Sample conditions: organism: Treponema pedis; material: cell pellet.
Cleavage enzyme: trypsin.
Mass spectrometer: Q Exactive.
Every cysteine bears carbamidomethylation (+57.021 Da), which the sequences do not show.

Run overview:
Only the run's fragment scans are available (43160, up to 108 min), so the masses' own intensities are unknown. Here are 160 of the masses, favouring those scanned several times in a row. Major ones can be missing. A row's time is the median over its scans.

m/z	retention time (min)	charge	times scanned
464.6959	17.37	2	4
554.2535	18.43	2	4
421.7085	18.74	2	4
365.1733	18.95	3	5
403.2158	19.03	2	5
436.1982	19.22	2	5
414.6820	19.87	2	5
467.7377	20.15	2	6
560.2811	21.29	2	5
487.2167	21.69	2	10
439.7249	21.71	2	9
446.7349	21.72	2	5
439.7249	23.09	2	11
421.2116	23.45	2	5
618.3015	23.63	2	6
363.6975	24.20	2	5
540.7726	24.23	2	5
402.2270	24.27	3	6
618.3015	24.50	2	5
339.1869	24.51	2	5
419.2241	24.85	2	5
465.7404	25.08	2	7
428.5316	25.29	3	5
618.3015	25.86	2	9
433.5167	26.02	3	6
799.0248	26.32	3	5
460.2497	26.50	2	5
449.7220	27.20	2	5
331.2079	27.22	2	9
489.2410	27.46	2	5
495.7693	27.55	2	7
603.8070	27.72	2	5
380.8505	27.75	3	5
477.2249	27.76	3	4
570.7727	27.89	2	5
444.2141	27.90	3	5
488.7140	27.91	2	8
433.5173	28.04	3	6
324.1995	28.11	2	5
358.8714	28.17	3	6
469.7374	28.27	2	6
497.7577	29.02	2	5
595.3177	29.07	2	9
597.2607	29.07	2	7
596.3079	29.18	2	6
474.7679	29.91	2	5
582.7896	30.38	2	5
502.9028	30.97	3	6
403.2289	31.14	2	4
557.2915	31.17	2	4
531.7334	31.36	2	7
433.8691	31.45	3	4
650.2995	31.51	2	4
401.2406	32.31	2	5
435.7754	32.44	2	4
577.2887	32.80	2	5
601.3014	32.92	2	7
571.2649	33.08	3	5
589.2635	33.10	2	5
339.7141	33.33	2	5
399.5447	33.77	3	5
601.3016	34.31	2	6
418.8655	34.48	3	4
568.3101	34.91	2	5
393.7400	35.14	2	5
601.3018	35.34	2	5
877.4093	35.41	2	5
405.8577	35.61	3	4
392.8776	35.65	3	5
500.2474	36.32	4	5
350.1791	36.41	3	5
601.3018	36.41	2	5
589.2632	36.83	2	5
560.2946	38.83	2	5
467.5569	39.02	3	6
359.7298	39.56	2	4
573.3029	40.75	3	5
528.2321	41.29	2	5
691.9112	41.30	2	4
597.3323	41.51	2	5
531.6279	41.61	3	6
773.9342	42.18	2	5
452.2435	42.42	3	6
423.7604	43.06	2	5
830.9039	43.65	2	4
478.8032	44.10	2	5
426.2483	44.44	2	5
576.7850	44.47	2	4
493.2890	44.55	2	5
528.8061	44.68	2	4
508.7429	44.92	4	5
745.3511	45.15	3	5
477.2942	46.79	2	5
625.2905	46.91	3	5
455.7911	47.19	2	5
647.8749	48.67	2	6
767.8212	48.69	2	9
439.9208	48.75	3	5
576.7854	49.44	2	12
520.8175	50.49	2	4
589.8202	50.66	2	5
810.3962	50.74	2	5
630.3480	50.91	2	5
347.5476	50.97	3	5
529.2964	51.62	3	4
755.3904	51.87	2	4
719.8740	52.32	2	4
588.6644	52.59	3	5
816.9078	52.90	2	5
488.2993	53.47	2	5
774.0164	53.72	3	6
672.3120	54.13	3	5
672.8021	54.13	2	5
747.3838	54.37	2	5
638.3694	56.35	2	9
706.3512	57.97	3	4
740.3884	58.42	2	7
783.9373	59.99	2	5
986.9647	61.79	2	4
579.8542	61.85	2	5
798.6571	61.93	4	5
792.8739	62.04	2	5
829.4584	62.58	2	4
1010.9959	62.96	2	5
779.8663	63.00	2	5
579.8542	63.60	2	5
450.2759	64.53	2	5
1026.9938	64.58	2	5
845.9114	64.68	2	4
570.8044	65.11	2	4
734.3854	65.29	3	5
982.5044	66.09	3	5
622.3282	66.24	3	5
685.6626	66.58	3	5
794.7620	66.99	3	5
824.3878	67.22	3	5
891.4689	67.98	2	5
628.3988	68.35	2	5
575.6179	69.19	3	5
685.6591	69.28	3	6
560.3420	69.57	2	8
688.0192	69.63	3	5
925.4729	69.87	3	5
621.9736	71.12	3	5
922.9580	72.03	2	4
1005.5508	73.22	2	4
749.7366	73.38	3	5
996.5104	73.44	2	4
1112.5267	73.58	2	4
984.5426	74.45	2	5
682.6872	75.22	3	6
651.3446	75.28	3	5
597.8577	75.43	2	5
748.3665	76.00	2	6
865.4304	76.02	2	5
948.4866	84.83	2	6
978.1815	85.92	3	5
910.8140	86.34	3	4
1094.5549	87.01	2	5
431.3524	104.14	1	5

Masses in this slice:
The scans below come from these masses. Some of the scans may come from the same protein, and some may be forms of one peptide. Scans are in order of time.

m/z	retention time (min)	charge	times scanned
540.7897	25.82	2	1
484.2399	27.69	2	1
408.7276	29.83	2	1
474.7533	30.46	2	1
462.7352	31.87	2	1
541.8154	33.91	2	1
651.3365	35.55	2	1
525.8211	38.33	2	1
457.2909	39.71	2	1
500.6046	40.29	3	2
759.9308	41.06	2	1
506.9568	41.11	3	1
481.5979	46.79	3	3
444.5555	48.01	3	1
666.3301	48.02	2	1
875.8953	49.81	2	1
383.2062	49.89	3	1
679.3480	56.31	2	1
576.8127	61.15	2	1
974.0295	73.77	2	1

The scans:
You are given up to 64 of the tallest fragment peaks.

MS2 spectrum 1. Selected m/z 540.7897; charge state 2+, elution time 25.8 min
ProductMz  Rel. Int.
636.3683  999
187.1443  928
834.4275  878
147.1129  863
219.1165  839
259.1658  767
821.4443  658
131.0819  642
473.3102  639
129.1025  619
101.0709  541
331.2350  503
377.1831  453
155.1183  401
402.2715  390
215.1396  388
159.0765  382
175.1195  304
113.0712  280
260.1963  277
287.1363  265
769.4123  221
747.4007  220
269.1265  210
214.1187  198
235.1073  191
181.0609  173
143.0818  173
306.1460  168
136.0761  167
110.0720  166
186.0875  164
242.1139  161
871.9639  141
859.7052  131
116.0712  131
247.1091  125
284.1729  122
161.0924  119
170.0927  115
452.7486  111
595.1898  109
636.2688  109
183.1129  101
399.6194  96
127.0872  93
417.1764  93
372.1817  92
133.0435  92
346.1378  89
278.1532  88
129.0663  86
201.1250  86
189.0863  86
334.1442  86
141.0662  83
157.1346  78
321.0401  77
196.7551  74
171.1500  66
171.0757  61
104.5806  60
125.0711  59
Ion assignments: 147.1129: y1 +K | 260.1963: y2 +I | 331.2350: y3 +A | 402.2715: y4 +A | 473.3102: y5 +A | 636.3683: y6 +Y | 821.4443: y8 +GQ | 159.0765: b2 +AS | 129.1025: y1-H2O | 747.4007: y7-NH3 | 452.7486: y9-H2O++ | 141.0662: b2-H2O | 242.1139: b3-H2O | 131.0819: a2 | 214.1187: int AAA | 269.1265: int TGQ-H2O | 287.1363: int TGQ | 306.1460: int YAA | 377.1831: int YAAA | 101.0709: imm(Q) | 136.0761: imm(Y)
ID: ASTGQYAAAIK
Posterior probability: 99%

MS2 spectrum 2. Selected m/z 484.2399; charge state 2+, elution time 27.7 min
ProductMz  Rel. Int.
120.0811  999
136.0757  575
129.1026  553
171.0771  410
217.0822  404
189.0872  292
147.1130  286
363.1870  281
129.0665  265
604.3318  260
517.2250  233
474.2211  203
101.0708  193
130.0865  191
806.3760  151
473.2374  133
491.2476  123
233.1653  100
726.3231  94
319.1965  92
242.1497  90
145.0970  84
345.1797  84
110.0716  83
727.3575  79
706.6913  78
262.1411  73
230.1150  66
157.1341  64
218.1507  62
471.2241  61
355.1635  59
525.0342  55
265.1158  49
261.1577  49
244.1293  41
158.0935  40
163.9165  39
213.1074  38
Ion assignments: 147.1130: y1 +K | 262.1411: y2 +D | 363.1870: y3 +T | 491.2476: y4 +Q | 604.3318: y5 +I | 217.0822: b2 +TD | 129.1026: y1-H2O | 130.0865: y1-NH3 | 244.1293: y2-H2O | 345.1797: y3-H2O | 473.2374: y4-H2O | 474.2211: y4-NH3 | 189.0872: a2 | 230.1150: int QT | 242.1497: int IQ | 101.0708: imm(Q) | 120.0811: imm(F)
ID: TDFIQTDK
Posterior probability: 99%

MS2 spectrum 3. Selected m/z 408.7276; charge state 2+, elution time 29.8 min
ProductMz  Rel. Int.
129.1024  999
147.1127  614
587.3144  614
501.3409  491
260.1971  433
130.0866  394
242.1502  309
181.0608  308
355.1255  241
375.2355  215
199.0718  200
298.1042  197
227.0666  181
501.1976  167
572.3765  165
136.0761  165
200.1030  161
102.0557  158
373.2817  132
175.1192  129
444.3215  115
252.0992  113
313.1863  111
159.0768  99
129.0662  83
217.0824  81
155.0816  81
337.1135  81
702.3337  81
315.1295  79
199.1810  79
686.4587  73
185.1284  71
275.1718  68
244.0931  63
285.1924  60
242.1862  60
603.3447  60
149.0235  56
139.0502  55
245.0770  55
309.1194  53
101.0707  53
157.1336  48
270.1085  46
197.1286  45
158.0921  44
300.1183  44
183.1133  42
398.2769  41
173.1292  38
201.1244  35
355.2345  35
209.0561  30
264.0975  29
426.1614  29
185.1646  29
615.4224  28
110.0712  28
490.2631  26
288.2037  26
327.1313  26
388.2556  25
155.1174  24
Ion assignments: 147.1127: y1 +K | 260.1971: y2 +L | 373.2817: y3 +L | 444.3215: y4 +A | 501.3409: y5 +G | 572.3765: y6 +A | 245.0770: b2 +ED | 129.1024: y1-H2O | 130.0866: y1-NH3 | 242.1862: y2-H2O | 227.0666: b2-H2O | 298.1042: b3-H2O | 355.1255: b4-H2O | 426.1614: b5-H2O | 102.0557: a1 | 217.0824: a2 | 200.1030: int AGA | 242.1502: int GAL | 244.0931: int DAG | 313.1863: int AGAL | 315.1295: int DAGA | 355.2345: int GALL
ID: EDAGALLK
Posterior probability: 99%

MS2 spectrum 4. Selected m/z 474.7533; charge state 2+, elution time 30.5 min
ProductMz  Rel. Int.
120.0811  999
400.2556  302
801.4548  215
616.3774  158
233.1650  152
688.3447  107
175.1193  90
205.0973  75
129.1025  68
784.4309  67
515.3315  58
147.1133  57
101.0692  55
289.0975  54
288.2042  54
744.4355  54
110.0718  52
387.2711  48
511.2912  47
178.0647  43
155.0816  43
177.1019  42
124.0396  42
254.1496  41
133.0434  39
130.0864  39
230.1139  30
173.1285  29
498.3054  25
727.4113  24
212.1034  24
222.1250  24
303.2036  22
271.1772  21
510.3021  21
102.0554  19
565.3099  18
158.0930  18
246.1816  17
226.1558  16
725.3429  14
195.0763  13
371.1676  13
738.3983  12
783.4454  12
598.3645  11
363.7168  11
Ion assignments: 147.1133: y1 +K | 246.1816: y2 +V | 303.2036: y3 +G | 400.2556: y4 +P | 688.3447: y6 +CQ | 129.1025: y1-H2O | 130.0864: y1-NH3 | 511.2912: y5-NH3 | 233.1650: a2 | 155.0816: int PG | 254.1496: int PGV | 289.0975: int CQ | 120.0811: imm(F) | 133.0434: imm(C(cam))
ID: FLCQPGVK
Posterior probability: 99%
Likely interfering peptide: FGQTQVLR, 2+, precursor 474.77. Ions: 175.1193: y1 | 205.0973: b2 | 288.2042: y2 | 387.2711: y3 | 515.3315: y4 | 616.3774: y5 | 744.4355: y6 | 801.4548: y7

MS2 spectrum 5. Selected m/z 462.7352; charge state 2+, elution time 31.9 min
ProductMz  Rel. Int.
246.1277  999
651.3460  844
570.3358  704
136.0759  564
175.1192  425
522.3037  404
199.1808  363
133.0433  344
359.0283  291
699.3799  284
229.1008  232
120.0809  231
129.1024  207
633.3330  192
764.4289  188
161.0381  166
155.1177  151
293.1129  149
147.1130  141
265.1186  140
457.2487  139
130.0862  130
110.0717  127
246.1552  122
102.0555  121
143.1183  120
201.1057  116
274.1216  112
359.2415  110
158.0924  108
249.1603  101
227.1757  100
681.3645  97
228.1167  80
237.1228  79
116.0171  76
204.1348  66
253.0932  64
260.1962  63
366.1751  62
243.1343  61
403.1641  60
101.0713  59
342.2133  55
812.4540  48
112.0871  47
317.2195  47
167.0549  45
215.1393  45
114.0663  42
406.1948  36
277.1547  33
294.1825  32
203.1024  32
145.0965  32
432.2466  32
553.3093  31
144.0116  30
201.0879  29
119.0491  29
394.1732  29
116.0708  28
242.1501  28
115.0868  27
Ion assignments: 175.1192: y1 +R | 246.1552: y2 +A | 359.2415: y3 +I | 522.3037: y4 +Y | 651.3460: y5 +E | 764.4289: y6 +L | 274.1216: b2 +CL | 403.1641: b3 +E | 158.0924: y1-NH3 | 342.2133: y3-NH3 | 633.3330: y5-H2O | 133.0433: a1 | 246.1277: a2 | 215.1393: int LE-CO | 243.1343: int LE | 249.1603: int YI-CO | 265.1186: int EY-CO | 277.1547: int YI | 293.1129: int EY | 406.1948: int LEY | 102.0555: imm(E) | 112.0871: imm(R-NH3) | 136.0759: imm(Y)
ID: CLEYIAR
Posterior probability: 99%

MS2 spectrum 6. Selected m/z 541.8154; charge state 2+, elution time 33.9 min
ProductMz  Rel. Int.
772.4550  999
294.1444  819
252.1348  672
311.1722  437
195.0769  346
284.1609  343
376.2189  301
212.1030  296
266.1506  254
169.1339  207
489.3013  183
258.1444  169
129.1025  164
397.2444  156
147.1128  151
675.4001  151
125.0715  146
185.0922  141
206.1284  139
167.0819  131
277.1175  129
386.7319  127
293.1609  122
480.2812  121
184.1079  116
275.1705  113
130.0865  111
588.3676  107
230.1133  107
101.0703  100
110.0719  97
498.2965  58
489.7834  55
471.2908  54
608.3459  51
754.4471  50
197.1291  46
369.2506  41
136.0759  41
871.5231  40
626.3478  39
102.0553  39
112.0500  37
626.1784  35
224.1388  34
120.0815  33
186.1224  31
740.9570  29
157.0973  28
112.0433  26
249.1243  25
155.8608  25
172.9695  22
Ion assignments: 147.1128: y1 +K | 275.1705: y2 +Q | 376.2189: y3 +T | 489.3013: y4 +L | 588.3676: y5 +V | 675.4001: y6 +S | 772.4550: y7 +P | 386.7319: y7++ | 871.5231: y8 +V | 212.1030: b2 +NP | 311.1722: b3 +V | 129.1025: y1-H2O | 130.0865: y1-NH3 | 258.1444: y2-NH3 | 471.2908: y4-H2O | 754.4471: y7-H2O | 195.0769: b2-NH3 | 293.1609: b3-H2O | 294.1444: b3-NH3 | 184.1079: a2 | 157.0973: int PS-CO | 167.0819: int PS-H2O | 169.1339: int PV-CO | 185.0922: int PS | 197.1291: int PV | 230.1133: int TQ | 266.1506: int VPS-H2O | 284.1609: int VPS | 397.2444: int PSVL | 480.2812: int PVPSV | 626.3478: int PSVLTQ | 101.0703: imm(Q)
ID: NPVPSVLTQK
Posterior probability: 99%

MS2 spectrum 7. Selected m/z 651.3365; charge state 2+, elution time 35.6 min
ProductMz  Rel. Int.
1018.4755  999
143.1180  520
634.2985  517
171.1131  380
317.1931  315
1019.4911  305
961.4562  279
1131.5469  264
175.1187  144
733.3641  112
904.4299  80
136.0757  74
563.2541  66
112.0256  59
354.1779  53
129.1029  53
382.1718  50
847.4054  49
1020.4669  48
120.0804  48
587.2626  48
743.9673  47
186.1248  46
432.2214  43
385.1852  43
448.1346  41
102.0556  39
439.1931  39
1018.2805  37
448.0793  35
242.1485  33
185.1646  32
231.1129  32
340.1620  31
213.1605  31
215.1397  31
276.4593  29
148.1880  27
Ion assignments: 175.1187: y1 +R | 904.4299: y7 | 1018.4755: y8 +N | 1131.5469: y9 +L | 171.1131: b2 +IG | 143.1180: a2 | 120.0804: imm(F) | 136.0757: imm(Y)
ID: IGLNNFGYFTR
Posterior probability: 50%
Other contenders: something unlisted (prob. 50%)

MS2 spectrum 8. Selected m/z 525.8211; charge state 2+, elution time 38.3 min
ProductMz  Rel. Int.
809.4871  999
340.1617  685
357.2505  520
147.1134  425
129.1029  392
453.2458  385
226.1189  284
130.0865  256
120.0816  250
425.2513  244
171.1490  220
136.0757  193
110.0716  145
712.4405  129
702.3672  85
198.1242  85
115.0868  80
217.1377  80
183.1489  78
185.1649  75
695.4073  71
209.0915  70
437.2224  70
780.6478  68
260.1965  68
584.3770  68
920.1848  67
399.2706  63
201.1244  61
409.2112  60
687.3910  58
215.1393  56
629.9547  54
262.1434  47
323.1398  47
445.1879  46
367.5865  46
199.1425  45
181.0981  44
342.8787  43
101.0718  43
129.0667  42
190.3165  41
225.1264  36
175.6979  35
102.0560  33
Ion assignments: 147.1134: y1 +K | 260.1965: y2 +L | 357.2505: y3 +P | 584.3770: y5 +NI | 712.4405: y6 +Q | 809.4871: y7 +P | 129.0667: b2 +AG | 129.1029: y1-H2O | 130.0865: y1-NH3 | 695.4073: y6-NH3 | 101.0718: a2 | 340.1617: int PQN | 453.2458: int IPQN
ID: AGIPQNIPLK
Posterior probability: 99%

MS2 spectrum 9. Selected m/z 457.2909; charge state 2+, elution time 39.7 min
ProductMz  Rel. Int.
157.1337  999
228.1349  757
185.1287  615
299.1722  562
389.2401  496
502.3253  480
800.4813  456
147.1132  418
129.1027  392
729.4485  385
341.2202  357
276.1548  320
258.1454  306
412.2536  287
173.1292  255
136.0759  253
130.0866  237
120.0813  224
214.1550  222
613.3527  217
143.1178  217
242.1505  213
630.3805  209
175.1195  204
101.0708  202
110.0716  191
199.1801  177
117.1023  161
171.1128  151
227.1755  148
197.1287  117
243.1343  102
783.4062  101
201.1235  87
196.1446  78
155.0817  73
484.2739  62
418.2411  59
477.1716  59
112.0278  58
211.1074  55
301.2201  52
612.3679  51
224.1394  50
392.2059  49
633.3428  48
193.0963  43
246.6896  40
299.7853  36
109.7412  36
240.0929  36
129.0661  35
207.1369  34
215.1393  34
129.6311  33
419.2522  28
Ion assignments: 147.1132: y1 +K | 276.1548: y2 +E | 389.2401: y3 +L | 502.3253: y4 +I | 630.3805: y5 +Q | 729.4485: y6 +V | 800.4813: y7 +A | 185.1287: b2 +LA | 412.2536: b4 +VQ | 129.1027: y1-H2O | 130.0866: y1-NH3 | 258.1454: y2-H2O | 612.3679: y5-H2O | 613.3527: y5-NH3 | 157.1337: a2 | 143.1178: int AV-CO | 171.1128: int AV | 199.1801: int IL-CO | 214.1550: int QI-CO | 215.1393: int LE-CO | 227.1755: int IL | 228.1349: int VQ | 242.1505: int QI | 243.1343: int LE | 299.1722: int AVQ | 341.2202: int VQI | 484.2739: int QILE | 101.0708: imm(Q)
ID: LAVQILEK
Posterior probability: 99%

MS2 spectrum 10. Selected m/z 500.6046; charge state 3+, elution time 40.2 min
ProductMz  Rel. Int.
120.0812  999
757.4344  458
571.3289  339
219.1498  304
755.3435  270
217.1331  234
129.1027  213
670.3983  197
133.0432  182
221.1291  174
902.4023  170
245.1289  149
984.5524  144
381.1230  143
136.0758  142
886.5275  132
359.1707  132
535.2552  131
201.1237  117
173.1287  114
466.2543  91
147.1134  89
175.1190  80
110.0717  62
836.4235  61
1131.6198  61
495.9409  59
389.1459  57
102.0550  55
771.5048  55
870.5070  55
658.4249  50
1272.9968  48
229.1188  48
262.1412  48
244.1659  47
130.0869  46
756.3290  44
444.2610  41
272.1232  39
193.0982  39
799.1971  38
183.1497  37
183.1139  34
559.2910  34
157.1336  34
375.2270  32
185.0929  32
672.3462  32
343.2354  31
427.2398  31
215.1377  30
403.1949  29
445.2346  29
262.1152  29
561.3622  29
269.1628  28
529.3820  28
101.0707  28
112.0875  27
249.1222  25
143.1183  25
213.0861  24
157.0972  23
Ion assignments: 147.1134: y1 +K | 244.1659: y2 +P | 571.3289: y5 +GNR | 670.3983: y6 +V | 757.4344: y7 +S | 870.5070: y8 +L | 984.5524: y9 +N | 1131.6198: y10 +F | 672.3462: y12++ +DP | 157.0972: b2 +VG | 272.1232: b3 +D | 130.0869: y1-NH3 | 427.2398: y8-NH3++ | 129.1027: a2 | 173.1287: int LS-CO | 183.1139: int LS-H2O | 185.0929: int DP-CO | 201.1237: int LS | 213.0861: int DP | 217.1331: int PF-CO | 245.1289: int PF | 262.1152: int FN | 359.1707: int PFN | 112.0875: imm(R-NH3) | 120.0812: imm(F)
ID: VGDPFNLSVGNRPK
Posterior probability: 99%

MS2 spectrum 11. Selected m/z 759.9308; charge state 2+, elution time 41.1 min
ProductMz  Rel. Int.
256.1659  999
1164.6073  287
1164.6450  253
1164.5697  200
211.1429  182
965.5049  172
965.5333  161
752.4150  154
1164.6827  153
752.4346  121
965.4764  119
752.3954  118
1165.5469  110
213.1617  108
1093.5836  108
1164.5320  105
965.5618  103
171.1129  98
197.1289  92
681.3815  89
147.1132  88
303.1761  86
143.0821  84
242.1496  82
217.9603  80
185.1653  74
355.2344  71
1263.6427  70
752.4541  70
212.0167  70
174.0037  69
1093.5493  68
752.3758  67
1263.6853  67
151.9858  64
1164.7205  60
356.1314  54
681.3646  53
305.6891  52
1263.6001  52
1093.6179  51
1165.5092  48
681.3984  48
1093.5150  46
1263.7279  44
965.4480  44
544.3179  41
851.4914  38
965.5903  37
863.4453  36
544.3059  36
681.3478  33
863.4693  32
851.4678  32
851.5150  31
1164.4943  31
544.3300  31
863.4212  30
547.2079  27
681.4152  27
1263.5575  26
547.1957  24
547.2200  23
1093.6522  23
Ion assignments: 303.1761: y3 +AGR | 544.3179: y5 +QL | 681.3815: y6 +H | 752.4150: y7 +A | 851.4914: y8 +V | 965.5333: y9 +N | 1093.5836: y10 +Q | 1164.6073: y11 +A | 1263.6853: y12 +V | 143.0821: b2 +AA | 256.1659: b3 +L | 355.2344: b4 +V | 242.1496: int LAG
ID: AALVAQNVAHQLAGR
Posterior probability: 99%

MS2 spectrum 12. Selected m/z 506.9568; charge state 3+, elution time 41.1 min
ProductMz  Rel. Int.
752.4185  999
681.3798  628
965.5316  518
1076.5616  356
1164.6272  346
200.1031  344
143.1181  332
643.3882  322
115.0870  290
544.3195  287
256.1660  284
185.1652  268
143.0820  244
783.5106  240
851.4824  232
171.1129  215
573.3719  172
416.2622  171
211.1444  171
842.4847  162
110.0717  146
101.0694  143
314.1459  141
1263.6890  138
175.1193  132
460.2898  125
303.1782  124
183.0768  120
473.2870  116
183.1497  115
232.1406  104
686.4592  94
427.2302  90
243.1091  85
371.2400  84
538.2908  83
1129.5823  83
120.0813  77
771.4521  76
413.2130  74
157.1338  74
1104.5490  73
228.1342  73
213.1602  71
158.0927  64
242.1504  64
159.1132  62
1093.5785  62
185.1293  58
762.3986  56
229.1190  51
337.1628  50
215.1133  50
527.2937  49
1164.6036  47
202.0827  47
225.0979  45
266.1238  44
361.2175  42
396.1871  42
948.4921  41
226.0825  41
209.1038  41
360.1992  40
The same neutral mass as scan 11, in a different charge state and at about the same time. The peaks in common include scan 11's y5, y6, y7, y8, y9, y10, y11 and y12.
Ion assignments: 175.1193: y1 +R | 232.1406: y2 +G | 303.1782: y3 +A | 416.2622: y4 +L | 544.3195: y5 +Q | 681.3798: y6 +H | 752.4185: y7 +A | 851.4824: y8 +V | 965.5316: y9 +N | 1093.5785: y10 +Q | 1164.6272: y11 +A | 1263.6890: y12 +V | 143.0820: b2 +AA | 256.1660: b3 +L | 158.0927: y1-NH3 | 215.1133: y2-NH3 | 527.2937: y5-NH3 | 948.4921: y9-NH3 | 1076.5616: y10-NH3 | 115.0870: a2 | 143.1181: int VA-CO | 157.1338: int AL-CO | 171.1129: int VA | 185.1293: int AL | 185.1652: int LV-CO | 200.1031: int AQ | 209.1038: int AH | 213.1602: int LV | 242.1504: int QL | 243.1091: int QN | 266.1238: int HQ | 314.1459: int AQN | 337.1628: int AHQ | 413.2130: int VAQN | 110.0717: imm(H)
ID: AALVAQNVAHQLAGR
Posterior probability: 99%
Likely interfering peptide: NDPLLVSVR, 2+, precursor 506.79. Ions: 361.2175: y3 | 460.2898: y4 | 573.3719: y5 | 686.4592: y6 | 783.5106: y7

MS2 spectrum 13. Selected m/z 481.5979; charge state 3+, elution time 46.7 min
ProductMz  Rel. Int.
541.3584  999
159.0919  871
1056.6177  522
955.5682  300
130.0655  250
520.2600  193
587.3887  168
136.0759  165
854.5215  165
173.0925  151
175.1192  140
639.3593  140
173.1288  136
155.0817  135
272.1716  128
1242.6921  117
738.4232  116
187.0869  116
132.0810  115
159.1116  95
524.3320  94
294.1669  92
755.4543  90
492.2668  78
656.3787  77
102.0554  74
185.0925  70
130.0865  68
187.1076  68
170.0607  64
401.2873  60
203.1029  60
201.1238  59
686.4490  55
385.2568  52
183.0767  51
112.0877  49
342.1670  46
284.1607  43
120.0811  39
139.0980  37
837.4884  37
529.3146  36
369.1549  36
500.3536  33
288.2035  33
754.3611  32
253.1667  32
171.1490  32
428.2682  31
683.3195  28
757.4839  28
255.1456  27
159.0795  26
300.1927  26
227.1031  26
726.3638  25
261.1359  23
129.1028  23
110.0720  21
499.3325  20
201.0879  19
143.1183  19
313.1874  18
Ion assignments: 175.1192: y1 +R | 272.1716: y2 +P | 428.2682: y3 +R | 541.3584: y4 +L | 656.3787: y5 +D | 755.4543: y6 +V | 854.5215: y7 +V | 955.5682: y8 +T | 1056.6177: y9 +T | 1242.6921: y10 +W | 201.0879: b2 +EA | 255.1456: y2-NH3 | 524.3320: y4-NH3 | 639.3593: y5-NH3 | 738.4232: y6-NH3 | 837.4884: y7-NH3 | 183.0767: b2-H2O | 369.1549: b3-H2O | 102.0554: a1 | 173.0925: a2 | 173.1288: int TV-CO | 185.0925: int TT-H2O | 201.1238: int TV | 203.1029: int TT | 300.1927: int TVV | 112.0877: imm(R-NH3) | 159.0919: imm(W)
ID: EAWTTVVDLRPR
Posterior probability: 99%
Likely interfering peptide: RHPEYAVSVLLR, 3+, precursor 480.61. Ions: 288.2035: y2 | 294.1669: b2 | 401.2873: y3 | 500.3536: y4 | 520.2600: b4 | 587.3887: y5 | 754.3611: b6

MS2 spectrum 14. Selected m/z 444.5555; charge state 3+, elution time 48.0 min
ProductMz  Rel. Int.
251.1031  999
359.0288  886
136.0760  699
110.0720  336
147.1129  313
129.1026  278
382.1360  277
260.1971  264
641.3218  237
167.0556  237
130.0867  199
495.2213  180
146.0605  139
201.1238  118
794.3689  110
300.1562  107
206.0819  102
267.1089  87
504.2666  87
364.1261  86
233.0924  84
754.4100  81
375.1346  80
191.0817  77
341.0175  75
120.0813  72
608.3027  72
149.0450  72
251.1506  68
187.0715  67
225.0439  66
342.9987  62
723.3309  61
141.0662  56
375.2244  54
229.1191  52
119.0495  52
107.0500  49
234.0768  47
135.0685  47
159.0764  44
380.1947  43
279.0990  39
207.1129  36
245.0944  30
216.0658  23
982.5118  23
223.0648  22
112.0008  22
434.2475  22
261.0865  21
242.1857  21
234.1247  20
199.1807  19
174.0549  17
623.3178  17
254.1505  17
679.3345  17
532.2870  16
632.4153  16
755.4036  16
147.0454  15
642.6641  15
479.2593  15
Ion assignments: 147.1129: y1 +K | 260.1971: y2 +L | 375.2244: y3 +D | 504.2666: y4 +E | 641.3218: y5 +H | 754.4100: y6 +L | 434.2475: y7++ +L | 982.5118: y8 +D | 279.0990: b2 +DY | 129.1026: y1-H2O | 130.0867: y1-NH3 | 242.1857: y2-H2O | 623.3178: y5-H2O | 261.0865: b2-H2O | 251.1031: a2 | 159.0764: int AD-CO | 187.0715: int AD | 201.1238: int DL-CO | 229.1191: int DL | 251.1506: int LH | 267.1089: int HE | 300.1562: int ADL | 364.1261: int HED-H2O | 380.1947: int LHE | 382.1360: int HED | 479.2593: int DLLH | 495.2213: int LHED | 110.0720: imm(H) | 136.0760: imm(Y)
ID: DYADLLHEDLK
Posterior probability: 99%

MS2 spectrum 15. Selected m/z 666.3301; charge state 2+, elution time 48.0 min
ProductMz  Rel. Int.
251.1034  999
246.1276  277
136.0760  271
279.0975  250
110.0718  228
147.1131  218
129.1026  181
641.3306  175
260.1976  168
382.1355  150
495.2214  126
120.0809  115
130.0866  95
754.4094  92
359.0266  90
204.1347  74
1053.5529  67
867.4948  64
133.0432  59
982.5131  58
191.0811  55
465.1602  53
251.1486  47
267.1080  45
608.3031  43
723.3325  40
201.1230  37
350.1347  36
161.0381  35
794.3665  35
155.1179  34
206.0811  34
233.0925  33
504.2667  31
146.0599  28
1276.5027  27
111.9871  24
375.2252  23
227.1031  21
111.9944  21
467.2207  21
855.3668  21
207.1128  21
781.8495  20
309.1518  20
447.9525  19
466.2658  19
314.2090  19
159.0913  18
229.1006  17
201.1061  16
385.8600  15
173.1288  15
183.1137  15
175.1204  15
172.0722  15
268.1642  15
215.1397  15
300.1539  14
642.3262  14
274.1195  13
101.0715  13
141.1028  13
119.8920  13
The same neutral mass as scan 14, in a different charge state and at about the same time. Recurring here: scan 14's b2, y1, y2, y3, y4, y5, y6 and y8.
Ion assignments: 147.1131: y1 +K | 260.1976: y2 +L | 375.2252: y3 +D | 504.2667: y4 +E | 641.3306: y5 +H | 754.4094: y6 +L | 867.4948: y7 +L | 982.5131: y8 +D | 1053.5529: y9 +A | 279.0975: b2 +DY | 350.1347: b3 +A | 465.1602: b4 +D | 129.1026: y1-H2O | 130.0866: y1-NH3 | 251.1034: a2 | 251.1486: int LH | 267.1080: int HE | 300.1539: int ADL | 382.1355: int HED | 495.2214: int LHED | 110.0718: imm(H) | 136.0760: imm(Y)
ID: DYADLLHEDLK
Posterior probability: 99%

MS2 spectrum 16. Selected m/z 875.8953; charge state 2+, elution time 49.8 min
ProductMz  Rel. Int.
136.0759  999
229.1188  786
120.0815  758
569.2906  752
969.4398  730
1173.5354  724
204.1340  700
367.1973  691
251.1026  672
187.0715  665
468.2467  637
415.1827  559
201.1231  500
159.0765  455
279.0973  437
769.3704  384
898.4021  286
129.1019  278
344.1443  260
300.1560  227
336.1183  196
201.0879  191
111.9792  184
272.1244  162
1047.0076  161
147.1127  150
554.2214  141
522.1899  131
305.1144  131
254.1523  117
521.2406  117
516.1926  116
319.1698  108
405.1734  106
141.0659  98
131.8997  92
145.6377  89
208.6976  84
Ion assignments: 147.1127: y1 +K | 204.1340: y2 +G | 367.1973: y3 +Y | 468.2467: y4 +T | 569.2906: y5 +T | 769.3704: y7 +AE | 898.4021: y8 +E | 969.4398: y9 +A | 1173.5354: y11 +GF | 187.0715: b2 +AD | 300.1560: b3 +I | 415.1827: b4 +D | 129.1019: y1-H2O | 159.0765: a2 | 201.0879: int AE | 201.1231: int DI-CO | 229.1188: int DI | 251.1026: int DY-CO | 272.1244: int AEA | 279.0973: int DY | 336.1183: int DYG | 344.1443: int DID | 405.1734: int GFAE | 120.0815: imm(F) | 136.0759: imm(Y)
ID: ADIDYGFAEAETTYGK
Posterior probability: 99%

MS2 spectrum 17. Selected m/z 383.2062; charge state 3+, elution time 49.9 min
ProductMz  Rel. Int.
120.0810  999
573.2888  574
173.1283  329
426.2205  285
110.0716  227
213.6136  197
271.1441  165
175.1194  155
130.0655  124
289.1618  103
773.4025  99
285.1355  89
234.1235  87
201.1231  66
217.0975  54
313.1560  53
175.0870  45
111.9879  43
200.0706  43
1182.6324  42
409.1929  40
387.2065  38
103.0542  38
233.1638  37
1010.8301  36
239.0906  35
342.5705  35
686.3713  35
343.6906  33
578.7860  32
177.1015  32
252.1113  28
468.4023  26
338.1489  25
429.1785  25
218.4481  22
Ion assignments: 175.1194: y1 +R | 289.1618: y2 +N | 426.2205: y3 +H | 213.6136: y3++ | 573.2888: y4 +F | 686.3713: y5 +L | 343.6906: y5++ | 773.4025: y6 +S | 387.2065: y6++ | 409.1929: y3-NH3 | 234.1235: a2 | 173.1283: int LS-CO | 201.1231: int LS | 252.1113: int HN | 285.1355: int FH | 110.0716: imm(H) | 120.0810: imm(F)
ID: NFLSLFHNR
Posterior probability: 99%

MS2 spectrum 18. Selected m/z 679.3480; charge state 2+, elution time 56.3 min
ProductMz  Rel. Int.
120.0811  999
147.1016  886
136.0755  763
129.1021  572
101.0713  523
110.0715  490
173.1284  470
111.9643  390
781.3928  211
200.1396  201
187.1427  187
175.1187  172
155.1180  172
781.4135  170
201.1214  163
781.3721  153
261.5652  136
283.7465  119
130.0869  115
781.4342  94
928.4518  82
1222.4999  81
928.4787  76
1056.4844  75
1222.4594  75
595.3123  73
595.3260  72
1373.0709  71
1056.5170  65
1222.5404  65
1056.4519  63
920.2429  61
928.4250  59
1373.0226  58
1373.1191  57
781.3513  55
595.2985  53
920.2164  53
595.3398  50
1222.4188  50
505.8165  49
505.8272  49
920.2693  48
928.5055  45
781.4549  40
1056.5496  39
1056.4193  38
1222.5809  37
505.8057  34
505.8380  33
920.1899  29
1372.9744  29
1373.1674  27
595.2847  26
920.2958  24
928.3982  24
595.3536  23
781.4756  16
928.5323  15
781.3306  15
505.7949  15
Ion assignments: 175.1187: y1 +R | 595.3260: y5 | 781.3928: y6 +W | 928.4787: y7 +F | 1056.5170: y8 +Q | 201.1214: b2 +LS | 173.1284: a2 | 101.0713: imm(Q) | 120.0811: imm(F)
ID: LSTQFWFSSVR
Posterior probability: 50%
Other contenders: something unlisted (prob. 50%)

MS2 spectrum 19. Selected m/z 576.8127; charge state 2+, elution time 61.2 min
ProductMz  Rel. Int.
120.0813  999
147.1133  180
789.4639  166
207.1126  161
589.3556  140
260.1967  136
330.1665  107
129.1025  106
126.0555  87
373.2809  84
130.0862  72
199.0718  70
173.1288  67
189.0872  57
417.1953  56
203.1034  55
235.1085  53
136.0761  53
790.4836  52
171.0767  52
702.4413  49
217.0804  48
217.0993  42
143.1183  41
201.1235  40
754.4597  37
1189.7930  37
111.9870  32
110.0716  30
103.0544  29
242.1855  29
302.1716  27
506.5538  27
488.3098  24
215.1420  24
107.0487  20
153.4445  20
Ion assignments: 147.1133: y1 +K | 260.1967: y2 +L | 373.2809: y3 +I | 488.3098: y4 +D | 589.3556: y5 +T | 702.4413: y6 +L | 789.4639: y7 +S | 217.0804: b2 +ES | 129.1025: y1-H2O | 130.0862: y1-NH3 | 242.1855: y2-H2O | 199.0718: b2-H2O | 189.0872: a2 | 173.1288: int SL-CO | 201.1235: int SL | 207.1126: int SF-CO | 217.0993: int SF-H2O | 235.1085: int SF | 302.1716: int SLT | 330.1665: int LTD | 417.1953: int SLTD | 120.0813: imm(F)
ID: ESFSLTDILK
Posterior probability: 99%

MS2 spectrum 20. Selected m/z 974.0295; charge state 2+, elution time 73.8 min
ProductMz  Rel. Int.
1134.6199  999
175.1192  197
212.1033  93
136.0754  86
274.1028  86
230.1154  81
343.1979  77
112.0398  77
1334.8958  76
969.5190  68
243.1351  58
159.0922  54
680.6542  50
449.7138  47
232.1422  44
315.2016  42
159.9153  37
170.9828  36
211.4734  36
Ion assignments: 175.1192: y1 +R | 1134.6199: y10 | 230.1154: b3 +ASA | 343.1979: b4 +L | 212.1033: b3-H2O | 315.2016: a4 | 243.1351: int LE
ID: ASALLEIDPSVTFSIIDR
Posterior probability: 60%
Other contenders: something unlisted (prob. 40%)

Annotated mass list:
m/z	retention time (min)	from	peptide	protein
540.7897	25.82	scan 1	ASTGQYAAAIK	fliM
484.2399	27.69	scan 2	TDFIQTDK	MFS transporter (S5ZLZ5)
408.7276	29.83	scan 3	EDAGALLK	rpsC
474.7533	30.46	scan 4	FLCQPGVK	fliM
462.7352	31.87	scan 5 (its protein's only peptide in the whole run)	CLEYIAR	a variant or close relative of Transposase (putative) YhgA-like domain-containing protein (A0AA87NLY5) (rests on one peptide)
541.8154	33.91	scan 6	NPVPSVLTQK	MFS transporter (S5ZLZ5)
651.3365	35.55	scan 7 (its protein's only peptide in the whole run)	IGLNNFGYFTR (only a guess)	Phage head morphogenesis protein, SPP1 gp7 family (A0A1H9AUG6), if the peptide is right (rests on one peptide)
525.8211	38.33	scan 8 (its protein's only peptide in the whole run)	AGIPQNIPLK	phosphoserine phosphatase (S5ZW00) (rests on one peptide)
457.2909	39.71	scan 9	LAVQILEK	fliM
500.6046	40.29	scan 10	VGDPFNLSVGNRPK	fliM
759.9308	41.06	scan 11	AALVAQNVAHQLAGR	rpsC
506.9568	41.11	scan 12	AALVAQNVAHQLAGR	rpsC
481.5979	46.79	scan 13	EAWTTVVDLRPR	fliM
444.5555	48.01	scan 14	DYADLLHEDLK	rpsC
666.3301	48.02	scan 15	DYADLLHEDLK	rpsC
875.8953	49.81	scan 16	ADIDYGFAEAETTYGK	rpsC
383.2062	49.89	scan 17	NFLSLFHNR	MFS transporter (S5ZLZ5)
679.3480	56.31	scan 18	LSTQFWFSSVR (uncertain)	fliM, if the peptide is right
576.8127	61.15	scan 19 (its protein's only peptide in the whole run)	ESFSLTDILK	Phosphohexose mutase (S6A534) (rests on one peptide)
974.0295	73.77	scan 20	ASALLEIDPSVTFSIIDR (uncertain)	fliM, if the peptide is right

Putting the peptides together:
- Scans 1, 4, 9, 10 and 13: 5 peptides of Flagellar motor switch protein FliM (fliM, S5ZSN7, Treponema pedis). These scans cover residues 166-177, 241-251, 291-312 and 316-323 of its 344 residues. Scans 18 and 20 may belong here too.
- Scans 2, 6 and 17: 3 peptides of MFS transporter (TPE_1091, S5ZLZ5, Treponema pedis). These scans cover residues 225-233, 399-408 and 496-503 of its 630 residues.
- Scans 3, 11, 12, 14, 15 and 16: 4 peptides of Small ribosomal subunit protein uS3 (rpsC, S5ZXC2, Treponema pedis). These scans cover residues 28-38, 115-129, 182-197 and 216-223 of its 239 residues.